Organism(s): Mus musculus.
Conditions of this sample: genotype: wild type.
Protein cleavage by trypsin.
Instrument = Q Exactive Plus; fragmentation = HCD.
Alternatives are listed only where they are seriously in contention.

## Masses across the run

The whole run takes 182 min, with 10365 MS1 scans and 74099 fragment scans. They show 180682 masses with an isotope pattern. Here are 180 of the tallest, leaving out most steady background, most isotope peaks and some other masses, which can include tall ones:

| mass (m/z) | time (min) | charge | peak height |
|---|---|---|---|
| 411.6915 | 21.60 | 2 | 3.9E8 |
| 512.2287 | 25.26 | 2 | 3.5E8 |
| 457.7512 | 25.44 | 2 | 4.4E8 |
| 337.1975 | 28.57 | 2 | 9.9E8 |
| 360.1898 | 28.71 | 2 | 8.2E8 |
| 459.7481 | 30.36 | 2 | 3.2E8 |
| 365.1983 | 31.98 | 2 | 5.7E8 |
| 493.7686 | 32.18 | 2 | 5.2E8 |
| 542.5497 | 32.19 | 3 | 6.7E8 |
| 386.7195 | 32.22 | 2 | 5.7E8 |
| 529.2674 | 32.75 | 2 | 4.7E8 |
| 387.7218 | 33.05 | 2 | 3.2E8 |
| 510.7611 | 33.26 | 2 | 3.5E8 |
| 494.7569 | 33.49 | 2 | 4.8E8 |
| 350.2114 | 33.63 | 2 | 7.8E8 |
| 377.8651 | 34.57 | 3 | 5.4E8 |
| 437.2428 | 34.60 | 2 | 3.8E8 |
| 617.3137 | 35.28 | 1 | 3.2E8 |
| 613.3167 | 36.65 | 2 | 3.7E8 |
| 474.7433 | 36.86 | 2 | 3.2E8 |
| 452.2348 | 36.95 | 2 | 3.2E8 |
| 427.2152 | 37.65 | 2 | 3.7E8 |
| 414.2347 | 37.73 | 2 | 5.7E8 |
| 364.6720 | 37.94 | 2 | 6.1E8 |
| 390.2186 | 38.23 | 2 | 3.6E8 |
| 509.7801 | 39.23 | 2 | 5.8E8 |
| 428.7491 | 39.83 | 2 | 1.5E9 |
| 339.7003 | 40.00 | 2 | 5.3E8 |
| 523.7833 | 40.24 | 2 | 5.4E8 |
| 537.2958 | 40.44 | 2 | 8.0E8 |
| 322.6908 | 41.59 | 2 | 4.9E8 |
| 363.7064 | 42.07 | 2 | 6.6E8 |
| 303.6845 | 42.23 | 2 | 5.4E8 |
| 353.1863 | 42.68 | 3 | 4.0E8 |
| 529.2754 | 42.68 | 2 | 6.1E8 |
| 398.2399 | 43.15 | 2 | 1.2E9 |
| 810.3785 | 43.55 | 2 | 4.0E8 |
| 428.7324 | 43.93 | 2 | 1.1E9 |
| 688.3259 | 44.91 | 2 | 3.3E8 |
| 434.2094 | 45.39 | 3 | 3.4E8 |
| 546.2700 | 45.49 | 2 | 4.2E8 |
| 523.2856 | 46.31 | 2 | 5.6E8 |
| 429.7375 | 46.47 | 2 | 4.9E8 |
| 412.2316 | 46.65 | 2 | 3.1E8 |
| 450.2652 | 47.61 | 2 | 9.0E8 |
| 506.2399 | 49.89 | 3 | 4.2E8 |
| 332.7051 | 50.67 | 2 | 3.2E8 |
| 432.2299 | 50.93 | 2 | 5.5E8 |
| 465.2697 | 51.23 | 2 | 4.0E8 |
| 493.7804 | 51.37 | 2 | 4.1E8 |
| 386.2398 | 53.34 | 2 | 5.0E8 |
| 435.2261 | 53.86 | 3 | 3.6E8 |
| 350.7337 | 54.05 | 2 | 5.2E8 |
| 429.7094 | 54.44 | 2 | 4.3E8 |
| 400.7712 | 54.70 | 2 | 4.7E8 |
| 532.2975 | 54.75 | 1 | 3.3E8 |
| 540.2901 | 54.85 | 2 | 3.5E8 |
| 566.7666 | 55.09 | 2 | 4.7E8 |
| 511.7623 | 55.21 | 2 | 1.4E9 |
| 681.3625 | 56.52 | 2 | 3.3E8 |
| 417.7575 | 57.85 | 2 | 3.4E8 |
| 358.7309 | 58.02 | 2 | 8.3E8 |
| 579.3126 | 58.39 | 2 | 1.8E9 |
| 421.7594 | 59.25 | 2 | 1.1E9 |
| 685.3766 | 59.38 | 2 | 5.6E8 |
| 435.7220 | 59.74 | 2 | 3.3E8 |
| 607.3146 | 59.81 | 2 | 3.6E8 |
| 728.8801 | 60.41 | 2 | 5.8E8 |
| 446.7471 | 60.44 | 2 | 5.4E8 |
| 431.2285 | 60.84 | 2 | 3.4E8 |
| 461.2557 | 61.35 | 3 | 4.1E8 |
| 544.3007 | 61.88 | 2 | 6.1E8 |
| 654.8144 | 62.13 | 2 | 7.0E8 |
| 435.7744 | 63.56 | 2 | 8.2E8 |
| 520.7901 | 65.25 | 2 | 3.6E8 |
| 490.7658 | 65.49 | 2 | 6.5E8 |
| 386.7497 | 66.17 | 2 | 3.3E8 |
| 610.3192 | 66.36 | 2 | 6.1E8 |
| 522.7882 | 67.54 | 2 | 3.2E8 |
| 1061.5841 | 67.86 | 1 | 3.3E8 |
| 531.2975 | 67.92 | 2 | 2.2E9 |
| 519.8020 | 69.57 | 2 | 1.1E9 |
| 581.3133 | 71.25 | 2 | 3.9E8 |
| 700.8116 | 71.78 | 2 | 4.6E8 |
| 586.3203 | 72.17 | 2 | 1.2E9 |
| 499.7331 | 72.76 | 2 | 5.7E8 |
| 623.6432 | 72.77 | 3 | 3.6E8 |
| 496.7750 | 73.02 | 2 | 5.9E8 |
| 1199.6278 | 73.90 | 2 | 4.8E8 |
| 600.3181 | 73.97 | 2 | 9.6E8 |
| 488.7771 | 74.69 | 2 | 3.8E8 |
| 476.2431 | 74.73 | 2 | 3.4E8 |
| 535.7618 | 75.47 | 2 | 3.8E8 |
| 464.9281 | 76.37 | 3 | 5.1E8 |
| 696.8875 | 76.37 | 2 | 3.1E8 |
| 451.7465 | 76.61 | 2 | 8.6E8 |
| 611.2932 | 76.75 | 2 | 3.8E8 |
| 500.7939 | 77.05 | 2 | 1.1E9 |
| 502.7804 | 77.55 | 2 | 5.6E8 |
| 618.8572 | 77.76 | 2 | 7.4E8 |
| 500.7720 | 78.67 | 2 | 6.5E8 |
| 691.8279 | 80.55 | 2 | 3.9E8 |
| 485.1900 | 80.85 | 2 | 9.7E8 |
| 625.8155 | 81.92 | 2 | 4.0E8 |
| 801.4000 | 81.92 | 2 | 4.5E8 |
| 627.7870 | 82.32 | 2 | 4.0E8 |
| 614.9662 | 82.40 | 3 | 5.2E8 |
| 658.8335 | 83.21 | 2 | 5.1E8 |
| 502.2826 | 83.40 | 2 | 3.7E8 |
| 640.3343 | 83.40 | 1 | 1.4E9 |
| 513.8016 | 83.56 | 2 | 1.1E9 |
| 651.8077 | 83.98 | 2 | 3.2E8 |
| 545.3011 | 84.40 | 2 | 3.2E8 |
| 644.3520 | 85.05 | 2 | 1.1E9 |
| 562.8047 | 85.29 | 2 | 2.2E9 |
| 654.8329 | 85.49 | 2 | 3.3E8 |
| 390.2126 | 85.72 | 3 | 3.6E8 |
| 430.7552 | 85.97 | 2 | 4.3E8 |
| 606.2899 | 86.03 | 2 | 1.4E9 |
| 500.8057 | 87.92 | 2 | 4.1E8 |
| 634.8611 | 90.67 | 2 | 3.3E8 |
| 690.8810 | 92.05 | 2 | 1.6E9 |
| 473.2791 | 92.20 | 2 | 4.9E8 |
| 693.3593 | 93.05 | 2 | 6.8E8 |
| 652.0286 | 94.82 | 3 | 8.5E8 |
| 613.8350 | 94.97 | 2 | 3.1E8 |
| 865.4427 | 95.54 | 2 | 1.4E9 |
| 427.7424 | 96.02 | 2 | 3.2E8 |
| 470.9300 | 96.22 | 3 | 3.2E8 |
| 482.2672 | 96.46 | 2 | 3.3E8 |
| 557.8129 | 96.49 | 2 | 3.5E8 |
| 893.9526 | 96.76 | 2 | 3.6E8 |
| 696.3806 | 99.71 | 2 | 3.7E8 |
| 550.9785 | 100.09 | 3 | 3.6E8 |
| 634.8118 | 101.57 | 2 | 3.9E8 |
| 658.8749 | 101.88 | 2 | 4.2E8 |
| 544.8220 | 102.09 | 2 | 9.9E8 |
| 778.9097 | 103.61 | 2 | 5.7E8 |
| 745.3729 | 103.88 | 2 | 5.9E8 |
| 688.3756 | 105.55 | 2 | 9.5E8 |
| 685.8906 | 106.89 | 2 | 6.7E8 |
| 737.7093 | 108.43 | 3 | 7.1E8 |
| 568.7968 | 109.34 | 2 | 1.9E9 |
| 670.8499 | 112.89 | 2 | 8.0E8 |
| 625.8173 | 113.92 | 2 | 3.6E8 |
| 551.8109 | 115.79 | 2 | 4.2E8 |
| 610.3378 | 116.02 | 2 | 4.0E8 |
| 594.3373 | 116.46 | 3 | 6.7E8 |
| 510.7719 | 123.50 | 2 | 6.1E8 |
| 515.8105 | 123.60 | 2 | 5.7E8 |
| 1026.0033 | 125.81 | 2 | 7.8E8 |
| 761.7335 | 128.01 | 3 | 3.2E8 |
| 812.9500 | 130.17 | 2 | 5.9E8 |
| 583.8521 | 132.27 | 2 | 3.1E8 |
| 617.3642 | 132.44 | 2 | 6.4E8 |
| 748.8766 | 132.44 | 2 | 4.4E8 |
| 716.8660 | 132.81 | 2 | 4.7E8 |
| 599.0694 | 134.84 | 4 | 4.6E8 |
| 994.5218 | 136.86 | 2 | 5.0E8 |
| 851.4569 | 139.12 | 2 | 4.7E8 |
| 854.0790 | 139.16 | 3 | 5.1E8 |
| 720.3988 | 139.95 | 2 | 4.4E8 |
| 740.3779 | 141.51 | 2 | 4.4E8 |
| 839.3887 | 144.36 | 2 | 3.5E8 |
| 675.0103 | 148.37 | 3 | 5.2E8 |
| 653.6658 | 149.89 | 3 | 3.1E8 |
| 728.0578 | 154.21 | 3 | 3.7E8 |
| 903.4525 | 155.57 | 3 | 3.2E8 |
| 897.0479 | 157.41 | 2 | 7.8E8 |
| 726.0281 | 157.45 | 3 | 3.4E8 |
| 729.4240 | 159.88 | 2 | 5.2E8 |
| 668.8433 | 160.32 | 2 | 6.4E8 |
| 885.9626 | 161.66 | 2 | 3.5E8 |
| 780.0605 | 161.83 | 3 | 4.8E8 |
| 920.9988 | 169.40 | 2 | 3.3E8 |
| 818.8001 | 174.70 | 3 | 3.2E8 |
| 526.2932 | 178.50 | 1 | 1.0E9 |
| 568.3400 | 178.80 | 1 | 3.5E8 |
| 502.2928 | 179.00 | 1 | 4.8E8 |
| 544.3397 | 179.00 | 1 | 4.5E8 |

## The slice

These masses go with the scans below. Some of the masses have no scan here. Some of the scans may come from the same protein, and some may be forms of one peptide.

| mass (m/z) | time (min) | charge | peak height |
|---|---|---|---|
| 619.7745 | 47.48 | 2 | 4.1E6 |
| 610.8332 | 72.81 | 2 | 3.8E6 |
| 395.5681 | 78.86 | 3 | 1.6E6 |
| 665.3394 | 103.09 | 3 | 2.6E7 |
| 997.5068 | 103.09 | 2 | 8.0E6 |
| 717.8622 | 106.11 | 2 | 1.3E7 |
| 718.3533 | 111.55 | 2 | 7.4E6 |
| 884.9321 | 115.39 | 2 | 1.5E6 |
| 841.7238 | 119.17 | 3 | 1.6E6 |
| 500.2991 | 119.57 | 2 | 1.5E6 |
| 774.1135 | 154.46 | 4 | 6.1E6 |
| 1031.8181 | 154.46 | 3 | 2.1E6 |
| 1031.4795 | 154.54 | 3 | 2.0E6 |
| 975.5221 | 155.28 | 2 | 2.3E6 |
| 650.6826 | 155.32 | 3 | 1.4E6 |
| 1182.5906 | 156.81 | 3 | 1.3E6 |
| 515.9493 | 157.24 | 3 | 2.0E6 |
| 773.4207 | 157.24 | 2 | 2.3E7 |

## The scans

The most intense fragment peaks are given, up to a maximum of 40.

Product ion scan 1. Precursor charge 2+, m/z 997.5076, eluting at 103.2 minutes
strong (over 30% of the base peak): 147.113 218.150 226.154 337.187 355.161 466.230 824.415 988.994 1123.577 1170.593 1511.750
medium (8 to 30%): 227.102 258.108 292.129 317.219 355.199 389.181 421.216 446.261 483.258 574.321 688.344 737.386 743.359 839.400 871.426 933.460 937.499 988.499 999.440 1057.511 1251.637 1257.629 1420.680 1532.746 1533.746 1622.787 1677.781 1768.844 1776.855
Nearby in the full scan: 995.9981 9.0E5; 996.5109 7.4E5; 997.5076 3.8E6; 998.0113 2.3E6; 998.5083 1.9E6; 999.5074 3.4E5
Peak identities:
147.113  y1
218.150  y2
226.154  b2
227.102  internal PE
258.108  internal EQ
292.129  internal YQ
317.219  y3
337.187  b3-H2O
355.161  internal PEQ
355.199  b3
389.181  internal QPY
446.261  y4
466.230  b4-NH3
483.258  b4
574.321  y5
688.344  internal PYQWL
737.386  y6
824.415  y7
839.400  b13 2+
871.426  b7
933.460  y15 2+
937.499  y8
988.499  precursor-H2O 2+
988.994  precursor-NH3 2+
1057.511  b8
1123.577  y9
1170.593  b9
1251.637  y10
1257.629  b10
1420.680  b11
1511.750  y12
1622.787  y13-NH3
1677.781  b13
1768.844  y14
1776.855  b14
Best match: KPEQPYQWLSYQEVAK [99%]
Protein: Long-chain-fatty-acid--CoA ligase 6 (Acsl6, Q91WC3)

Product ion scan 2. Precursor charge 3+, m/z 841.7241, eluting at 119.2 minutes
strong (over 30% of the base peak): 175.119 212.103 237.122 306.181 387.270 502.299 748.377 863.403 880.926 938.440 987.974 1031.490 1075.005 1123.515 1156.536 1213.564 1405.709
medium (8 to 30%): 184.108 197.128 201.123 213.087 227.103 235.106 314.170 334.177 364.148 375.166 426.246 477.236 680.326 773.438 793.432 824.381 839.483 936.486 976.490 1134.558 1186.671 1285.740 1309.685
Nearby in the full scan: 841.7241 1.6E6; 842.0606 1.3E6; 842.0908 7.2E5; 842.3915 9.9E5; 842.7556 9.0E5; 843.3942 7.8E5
Peak identities:
175.119  y1
184.108  a2
201.123  internal LS
212.103  b2
375.166  b3
387.270  y3
502.299  y4
824.381  y13 2+
880.926  y14 2+
938.440  y15 2+
987.974  y16 2+
1031.490  y17 2+
1075.005  y18 2+
1156.536  y19 2+
1213.564  y20 2+
Best match: PNYSSVDLSEVEWEDRDDVLR [99%]
Protein: Voltage-dependent calcium channel subunit alpha-2/delta-3 (Cacna2d3, Q9Z1L5)

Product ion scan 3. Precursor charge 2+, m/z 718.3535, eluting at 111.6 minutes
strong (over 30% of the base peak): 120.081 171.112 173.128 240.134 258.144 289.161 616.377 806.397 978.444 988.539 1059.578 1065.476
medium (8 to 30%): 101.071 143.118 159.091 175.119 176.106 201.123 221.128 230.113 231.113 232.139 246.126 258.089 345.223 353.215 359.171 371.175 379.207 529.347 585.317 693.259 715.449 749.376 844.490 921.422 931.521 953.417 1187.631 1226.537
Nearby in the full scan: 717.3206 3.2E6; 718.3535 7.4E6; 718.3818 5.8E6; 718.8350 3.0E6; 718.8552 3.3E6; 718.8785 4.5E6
Peak identities:
120.081  Imm-F
143.118  a2
171.112  b2
173.128  internal LS-CO
175.119  y1
201.123  internal LS
240.134  b3-H2O
258.089  internal PC[Carbamidomethyl]
258.144  b3
353.215  b4-H2O
371.175  internal PC[Carbamidomethyl]L
379.207  y3
749.376  y6
806.397  y7
921.422  y8
978.444  y9
1065.476  y10
Best match: GLSISGN[Deamidated]GPC[Carbamidomethyl]LGFR [99%]
Protein: Long-chain-fatty-acid--CoA ligase 6 (Acsl6, Q91WC3)

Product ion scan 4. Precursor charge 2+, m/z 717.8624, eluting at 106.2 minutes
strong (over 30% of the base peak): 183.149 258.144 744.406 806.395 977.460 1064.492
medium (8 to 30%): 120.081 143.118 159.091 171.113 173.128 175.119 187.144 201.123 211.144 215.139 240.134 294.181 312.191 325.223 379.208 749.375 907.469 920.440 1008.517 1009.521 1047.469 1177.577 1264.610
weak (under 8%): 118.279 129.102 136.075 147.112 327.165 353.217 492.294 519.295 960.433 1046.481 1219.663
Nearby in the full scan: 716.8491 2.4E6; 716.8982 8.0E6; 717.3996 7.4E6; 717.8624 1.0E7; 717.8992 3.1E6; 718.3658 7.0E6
Compared with scan 3, the neutral mass is about 0.98 Da lighter. The peaks in common include that scan's b2, b3, y1, y3, y6 and y7. Shifted by that mass: scan 3's y8 to 920.440, y9 to 977.460, y10 to 1064.492.
Peak identities:
120.081  Imm-F
143.118  a2
171.113  b2
173.128  internal LS-CO
175.119  y1
201.123  internal LS
240.134  b3-H2O
258.144  b3
353.217  b4-H2O
379.208  y3
492.294  y4
749.375  y6
806.395  y7
920.440  y8
960.433  y9-NH3
977.460  y9
1046.481  y10-H2O
1047.469  y10-NH3
1064.492  y10
1177.577  y11
1264.610  y12
Best match: GLSISGNGPC[Carbamidomethyl]LGFR [99%]
Protein: Long-chain-fatty-acid--CoA ligase 6 (Acsl6, Q91WC3)

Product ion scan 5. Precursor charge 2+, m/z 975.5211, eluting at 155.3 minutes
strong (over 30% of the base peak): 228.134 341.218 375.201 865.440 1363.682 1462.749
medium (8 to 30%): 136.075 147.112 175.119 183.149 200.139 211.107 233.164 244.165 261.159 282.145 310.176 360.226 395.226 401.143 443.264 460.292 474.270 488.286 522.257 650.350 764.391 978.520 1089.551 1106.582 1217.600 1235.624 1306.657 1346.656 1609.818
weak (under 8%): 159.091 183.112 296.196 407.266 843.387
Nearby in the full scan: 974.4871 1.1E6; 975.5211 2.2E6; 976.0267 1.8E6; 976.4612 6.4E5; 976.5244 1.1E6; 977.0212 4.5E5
Peak identities:
147.112  y1
200.139  a2
211.107  b2-NH3
228.134  b2
233.164  internal LF-CO
261.159  internal LF
341.218  b3
360.226  internal LFV
375.201  internal NLF
407.266  y3
460.292  a4
474.270  internal NLFV
488.286  b4
650.350  y5
764.391  y6
865.440  y7
978.520  y8
1089.551  y9-NH3
1106.582  y9
1235.624  y10
1306.657  y11
1346.656  y12-NH3
1363.682  y12
1462.749  y13
1609.818  y14
Best match: INLFVGAEQLTNQDFLK [99%]
Protein: Voltage-dependent calcium channel subunit alpha-2/delta-3 (Cacna2d3, Q9Z1L5)

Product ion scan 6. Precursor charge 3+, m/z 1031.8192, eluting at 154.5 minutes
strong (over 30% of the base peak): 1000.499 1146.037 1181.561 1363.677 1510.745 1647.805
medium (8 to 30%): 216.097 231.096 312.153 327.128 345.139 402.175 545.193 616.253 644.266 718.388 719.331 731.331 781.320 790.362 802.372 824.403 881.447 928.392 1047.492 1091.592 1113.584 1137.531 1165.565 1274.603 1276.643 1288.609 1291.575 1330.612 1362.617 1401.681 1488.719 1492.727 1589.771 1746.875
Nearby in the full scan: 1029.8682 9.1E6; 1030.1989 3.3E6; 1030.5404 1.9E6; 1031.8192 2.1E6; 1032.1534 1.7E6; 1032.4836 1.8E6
Peak identities:
216.097  internal SQ
231.096  internal TE
312.153  b3-H2O
327.128  internal ESQ-H2O
345.139  internal ESQ
402.175  internal SQW
644.266  internal PTC[Carbamidomethyl]ADV
719.331  y5
731.331  b6
790.362  y6
802.372  b7
824.403  y13 2+
1000.499  y8
1113.584  y9
1137.531  y19-NH3 2+
1146.037  y19 2+
1181.561  y20 2+
1274.603  y21 2+
1276.643  y10
1363.677  y11
1492.727  y12-H2O
1510.745  y12
1647.805  y13
1746.875  y14
Best match: VTESQWAPTC[Carbamidomethyl]ADVHFSYLPLAHMFER as its M+1 isotope [90%]
Protein: a variant or close relative of Long-chain-fatty-acid--CoA ligase 6 (Acsl6, Q91WC3)

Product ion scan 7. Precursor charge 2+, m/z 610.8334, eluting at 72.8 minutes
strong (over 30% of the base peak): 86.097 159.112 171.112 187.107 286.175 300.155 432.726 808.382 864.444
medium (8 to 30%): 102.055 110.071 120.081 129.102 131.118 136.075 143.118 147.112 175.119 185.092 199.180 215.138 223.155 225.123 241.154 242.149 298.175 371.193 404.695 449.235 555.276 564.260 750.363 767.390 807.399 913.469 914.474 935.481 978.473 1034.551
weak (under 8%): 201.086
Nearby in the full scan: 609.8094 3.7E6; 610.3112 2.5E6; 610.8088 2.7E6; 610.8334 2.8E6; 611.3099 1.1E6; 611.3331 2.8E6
Peak identities:
86.097  Imm-L/I
102.055  Imm-E
129.102  y1-H2O
136.075  Imm-Y
143.118  internal VA-CO
147.112  y1
159.112  a2
171.112  internal VA
185.092  internal PS
187.107  b2
286.175  b3
298.175  internal PSL
371.193  internal LEQ
432.726  y7 2+
555.276  internal PSLEQ
750.363  y6-NH3
767.390  y6
864.444  y7
935.481  y8
1034.551  y9
Best match: SVVAPSLEQYK [90%]
Protein: Pro-MCH (Pmch, P56942)

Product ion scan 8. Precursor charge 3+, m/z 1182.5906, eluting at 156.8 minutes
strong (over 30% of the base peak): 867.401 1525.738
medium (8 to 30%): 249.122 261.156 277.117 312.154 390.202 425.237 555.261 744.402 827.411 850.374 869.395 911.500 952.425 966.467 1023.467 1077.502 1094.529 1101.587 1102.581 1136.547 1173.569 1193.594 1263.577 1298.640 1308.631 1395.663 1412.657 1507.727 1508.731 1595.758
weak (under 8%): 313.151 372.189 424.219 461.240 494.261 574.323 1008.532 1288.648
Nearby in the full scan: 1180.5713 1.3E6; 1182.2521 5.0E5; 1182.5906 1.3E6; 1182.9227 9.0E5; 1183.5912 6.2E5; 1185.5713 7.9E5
Peak identities:
249.122  a2
261.156  y2
277.117  b2
313.151  internal PTN
372.189  b3-H2O
390.202  b3
424.219  y3
555.261  y4
574.323  b5
850.374  y7-NH3
867.401  y7
966.467  y8
1077.502  y9-NH3
1094.529  y9
1193.594  y10
1308.631  y11
1395.663  y12
1412.657  b12
1507.727  b13-H2O
1508.731  y13
1525.738  b13
1595.758  y14
Best match: EFILAPNDHFNNLPVNISLSDVQVPTNMYNK as its M+2 isotope [80%]; EFILAPNDHFNNLPVN[Deamidated]ISLSDVQVPTNMYNK as its M+1 isotope [15%]
The extra dalton could be deamidation or an isotope peak.
Protein: Voltage-dependent calcium channel subunit alpha-2/delta-3 (Cacna2d3, Q9Z1L5)

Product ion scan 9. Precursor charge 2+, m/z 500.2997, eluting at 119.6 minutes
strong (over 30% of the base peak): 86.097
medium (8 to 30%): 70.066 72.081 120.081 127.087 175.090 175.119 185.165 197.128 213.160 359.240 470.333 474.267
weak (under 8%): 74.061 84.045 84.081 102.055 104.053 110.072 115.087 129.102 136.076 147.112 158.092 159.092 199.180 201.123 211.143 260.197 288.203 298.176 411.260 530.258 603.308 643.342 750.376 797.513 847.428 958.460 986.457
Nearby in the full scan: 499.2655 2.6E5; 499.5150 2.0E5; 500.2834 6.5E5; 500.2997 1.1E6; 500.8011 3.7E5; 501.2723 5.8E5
Peak identities:
70.066  Imm-P
72.081  Imm-V
84.081  Imm-K-NH3
86.097  Imm-L/I
104.053  Imm-M
129.102  y1-H2O
147.112  y1
175.090  a2
185.165  internal VL-CO
211.143  internal LP
213.160  internal VL
260.197  y2
470.333  y4
797.513  y7
Best match: AMDVLPILK [99%]
Protein: Triple functional domain protein (Trio, Q0KL02)

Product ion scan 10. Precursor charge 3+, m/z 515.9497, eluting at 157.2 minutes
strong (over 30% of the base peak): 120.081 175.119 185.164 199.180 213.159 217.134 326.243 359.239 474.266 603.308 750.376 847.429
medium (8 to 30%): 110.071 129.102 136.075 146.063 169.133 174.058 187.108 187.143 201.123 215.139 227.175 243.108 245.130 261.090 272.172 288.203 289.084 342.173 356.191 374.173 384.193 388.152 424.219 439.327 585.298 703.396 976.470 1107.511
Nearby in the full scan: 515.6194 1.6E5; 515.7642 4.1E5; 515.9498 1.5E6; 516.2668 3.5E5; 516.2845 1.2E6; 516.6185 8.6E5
Peak identities:
120.081  Imm-F
175.119  y1
185.164  a2
199.180  internal IL-CO
213.159  b2
227.175  internal IL
245.130  internal LM
261.090  internal ME
288.203  y2
326.243  b3
359.239  y3
374.173  internal LME
424.219  y7 2+
439.327  b4
474.266  y4
585.298  y5-H2O
603.308  y5
750.376  y6
847.429  y7
976.470  y8
1107.511  y9
Best match: LVILMEPFEDALR [99%]
Protein: Long-chain-fatty-acid--CoA ligase 6 (Acsl6, Q91WC3)

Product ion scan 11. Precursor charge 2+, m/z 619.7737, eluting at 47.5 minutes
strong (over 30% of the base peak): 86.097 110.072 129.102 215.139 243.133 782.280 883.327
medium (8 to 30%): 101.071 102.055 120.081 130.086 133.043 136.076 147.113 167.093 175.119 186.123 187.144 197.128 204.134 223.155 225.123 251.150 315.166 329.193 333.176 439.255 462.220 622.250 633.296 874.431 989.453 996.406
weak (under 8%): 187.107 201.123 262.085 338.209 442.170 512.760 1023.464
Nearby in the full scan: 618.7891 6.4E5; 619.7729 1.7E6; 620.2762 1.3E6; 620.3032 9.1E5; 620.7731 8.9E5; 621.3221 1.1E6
Peak identities:
86.097  Imm-L/I
102.055  a1
129.102  y1-H2O
130.086  y1-NH3
133.043  Imm-C(cam)
147.113  y1
186.123  y2-H2O
187.107  y2-NH3
204.134  y2
215.139  a2
225.123  b2-H2O
243.133  b2
262.085  internal TC[Carbamidomethyl]
315.166  y3-H2O
333.176  y3
338.209  b3-H2O
439.255  b4-H2O
442.170  y7 2+
462.220  y4
622.250  y5
782.280  y6
883.327  y7
996.406  y8
Best match: ELLTC[Carbamidomethyl]C[Carbamidomethyl]EEGK [99%]
Protein: Triple functional domain protein (Trio, Q0KL02) (or a close relative)

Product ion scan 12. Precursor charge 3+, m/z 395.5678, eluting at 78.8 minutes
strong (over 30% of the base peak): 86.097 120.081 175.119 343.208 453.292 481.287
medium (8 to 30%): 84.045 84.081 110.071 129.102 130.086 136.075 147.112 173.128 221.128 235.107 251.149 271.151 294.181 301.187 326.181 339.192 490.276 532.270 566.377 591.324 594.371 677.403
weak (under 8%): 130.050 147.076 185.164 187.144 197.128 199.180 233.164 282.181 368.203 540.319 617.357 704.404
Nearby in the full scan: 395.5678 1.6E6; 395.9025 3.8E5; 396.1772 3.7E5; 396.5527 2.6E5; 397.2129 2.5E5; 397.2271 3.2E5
Peak identities:
86.097  Imm-L/I
120.081  Imm-F
175.119  y1
271.151  b3
326.181  y3-NH3
343.208  y3
368.203  b4
453.292  a5
481.287  b5
490.276  y4
566.377  a6
591.324  y5
594.371  b6
677.403  b7-H2O
704.404  y6
Best match: RGGPILTFPAR [99%]
Protein: Triple functional domain protein (Trio, Q0KL02) (or a close relative)

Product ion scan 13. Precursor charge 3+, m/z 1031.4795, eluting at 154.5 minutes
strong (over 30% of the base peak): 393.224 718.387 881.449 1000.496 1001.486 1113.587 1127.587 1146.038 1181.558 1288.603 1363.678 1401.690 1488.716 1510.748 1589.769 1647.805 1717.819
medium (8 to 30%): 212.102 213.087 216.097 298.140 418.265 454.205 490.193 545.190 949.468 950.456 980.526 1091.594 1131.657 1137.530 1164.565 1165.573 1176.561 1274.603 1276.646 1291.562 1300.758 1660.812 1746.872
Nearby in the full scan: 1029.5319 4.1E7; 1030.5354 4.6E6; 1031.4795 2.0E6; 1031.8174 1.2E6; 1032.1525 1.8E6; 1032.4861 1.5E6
Peak identities:
1000.496  y8
1113.587  y9
1137.530  y19-NH3 2+
1146.038  y19 2+
1181.558  y20 2+
1274.603  y21 2+
1276.646  y10
1363.678  y11
1510.748  y12
1647.805  y13
1746.872  y14
Best match: VTESQWAPTC[Carbamidomethyl]ADVHFSYLPLAHMFER [90%]
Protein: a variant or close relative of Long-chain-fatty-acid--CoA ligase 6 (Acsl6, Q91WC3)

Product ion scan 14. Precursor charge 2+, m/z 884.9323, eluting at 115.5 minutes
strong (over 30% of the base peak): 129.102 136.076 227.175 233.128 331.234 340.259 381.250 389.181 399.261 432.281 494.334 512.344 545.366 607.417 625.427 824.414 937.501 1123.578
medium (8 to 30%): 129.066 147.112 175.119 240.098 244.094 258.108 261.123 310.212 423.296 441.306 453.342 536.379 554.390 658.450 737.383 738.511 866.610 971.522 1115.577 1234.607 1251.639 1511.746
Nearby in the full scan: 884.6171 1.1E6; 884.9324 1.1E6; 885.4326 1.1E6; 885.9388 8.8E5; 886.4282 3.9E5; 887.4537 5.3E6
Compared with scan 1, the neutral mass is about 225.15 Da lighter. Recurring here: that scan's y1, y6, y7, y8, y9, y10 and y12. Moved by the same mass: scan 1's b4 to 258.108 (b2 here).
Peak identities:
129.102  y1-H2O
136.076  Imm-Y
147.112  y1
240.098  b2-H2O
258.108  b2
389.181  internal QPY
737.383  y6
824.414  y7
937.501  y8
1123.578  y9
1234.607  y10-NH3
1251.639  y10
1511.746  y12
Best match: EQPYQWLSYQEVAK [99%]
Protein: Long-chain-fatty-acid--CoA ligase 6 (Acsl6, Q91WC3)

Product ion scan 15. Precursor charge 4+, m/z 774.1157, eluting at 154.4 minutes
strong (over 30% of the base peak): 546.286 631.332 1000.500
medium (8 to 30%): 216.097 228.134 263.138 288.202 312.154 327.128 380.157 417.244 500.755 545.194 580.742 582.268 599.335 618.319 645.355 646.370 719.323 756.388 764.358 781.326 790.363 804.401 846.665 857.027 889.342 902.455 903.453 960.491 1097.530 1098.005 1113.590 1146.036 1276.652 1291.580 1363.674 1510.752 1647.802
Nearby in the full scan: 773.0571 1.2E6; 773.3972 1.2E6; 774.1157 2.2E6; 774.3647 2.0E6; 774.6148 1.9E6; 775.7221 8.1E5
Peak identities:
216.097  internal SQ
312.154  b3-H2O
500.755  y8 2+
582.268  y4
719.323  y5
764.358  y19 3+
790.363  y6
903.453  y7
1000.500  y8
1097.530  y18 2+
1113.590  y9
1146.036  y19 2+
1276.652  y10
1363.674  y11
1510.752  y12
1647.802  y13
Best match: VTESQWAPTC[Carbamidomethyl]ADVHFSYLPLAHMFER as its M+1 isotope [90%]
Protein: a variant or close relative of Long-chain-fatty-acid--CoA ligase 6 (Acsl6, Q91WC3)

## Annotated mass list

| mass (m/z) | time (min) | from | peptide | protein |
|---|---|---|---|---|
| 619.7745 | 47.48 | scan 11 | ELLTC[Carbamidomethyl]C[Carbamidomethyl]EEGK | Trio (or a close relative) |
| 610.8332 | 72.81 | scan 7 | SVVAPSLEQYK | Pmch |
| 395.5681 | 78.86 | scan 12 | RGGPILTFPAR | Trio (or a close relative) |
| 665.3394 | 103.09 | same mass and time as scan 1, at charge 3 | KPEQPYQWLSYQEVAK | Acsl6 |
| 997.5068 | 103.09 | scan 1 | KPEQPYQWLSYQEVAK | Acsl6 |
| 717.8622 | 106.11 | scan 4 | GLSISGNGPC[Carbamidomethyl]LGFR | Acsl6 |
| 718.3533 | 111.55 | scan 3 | GLSISGN[Deamidated]GPC[Carbamidomethyl]LGFR | Acsl6 |
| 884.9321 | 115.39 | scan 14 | EQPYQWLSYQEVAK | Acsl6 |
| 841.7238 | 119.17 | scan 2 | PNYSSVDLSEVEWEDRDDVLR | Cacna2d3 |
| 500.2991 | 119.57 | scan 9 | AMDVLPILK | Trio |
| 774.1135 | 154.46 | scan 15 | VTESQWAPTC[Carbamidomethyl]ADVHFSYLPLAHMFER as its M+1 isotope | a variant or close relative of Acsl6 |
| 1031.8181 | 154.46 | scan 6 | VTESQWAPTC[Carbamidomethyl]ADVHFSYLPLAHMFER as its M+1 isotope | a variant or close relative of Acsl6 |
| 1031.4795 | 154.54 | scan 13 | VTESQWAPTC[Carbamidomethyl]ADVHFSYLPLAHMFER | a variant or close relative of Acsl6 |
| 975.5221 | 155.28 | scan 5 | INLFVGAEQLTNQDFLK | Cacna2d3 |
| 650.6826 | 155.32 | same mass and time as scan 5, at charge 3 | INLFVGAEQLTNQDFLK | Cacna2d3 |
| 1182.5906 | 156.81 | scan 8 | EFILAPNDHFNNLPVNISLSDVQVPTNMYNK as its M+2 isotope (uncertain) | Cacna2d3 |
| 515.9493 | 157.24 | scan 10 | LVILMEPFEDALR | Acsl6 |
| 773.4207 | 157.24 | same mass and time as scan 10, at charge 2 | LVILMEPFEDALR | Acsl6 |

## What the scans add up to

- Scans 1, 3, 4, 6, 10, 13, 14 and 15: 5 peptides of Long-chain-fatty-acid--CoA ligase 6 (Acsl6, Q91WC3) or of its close relatives.
- Scans 2, 5 and 8: 3 peptides of Voltage-dependent calcium channel subunit alpha-2/delta-3 (Cacna2d3, Q9Z1L5). These scans cover residues 151-181, 552-572 and 737-753 of its 1091 residues.
- Scans 9, 11 and 12: 3 peptides of Triple functional domain protein (Trio, Q0KL02). These scans cover residues 62-70, 83-93 and 1438-1447 of its 3102 residues. 2 of the peptides could also come from a close relative.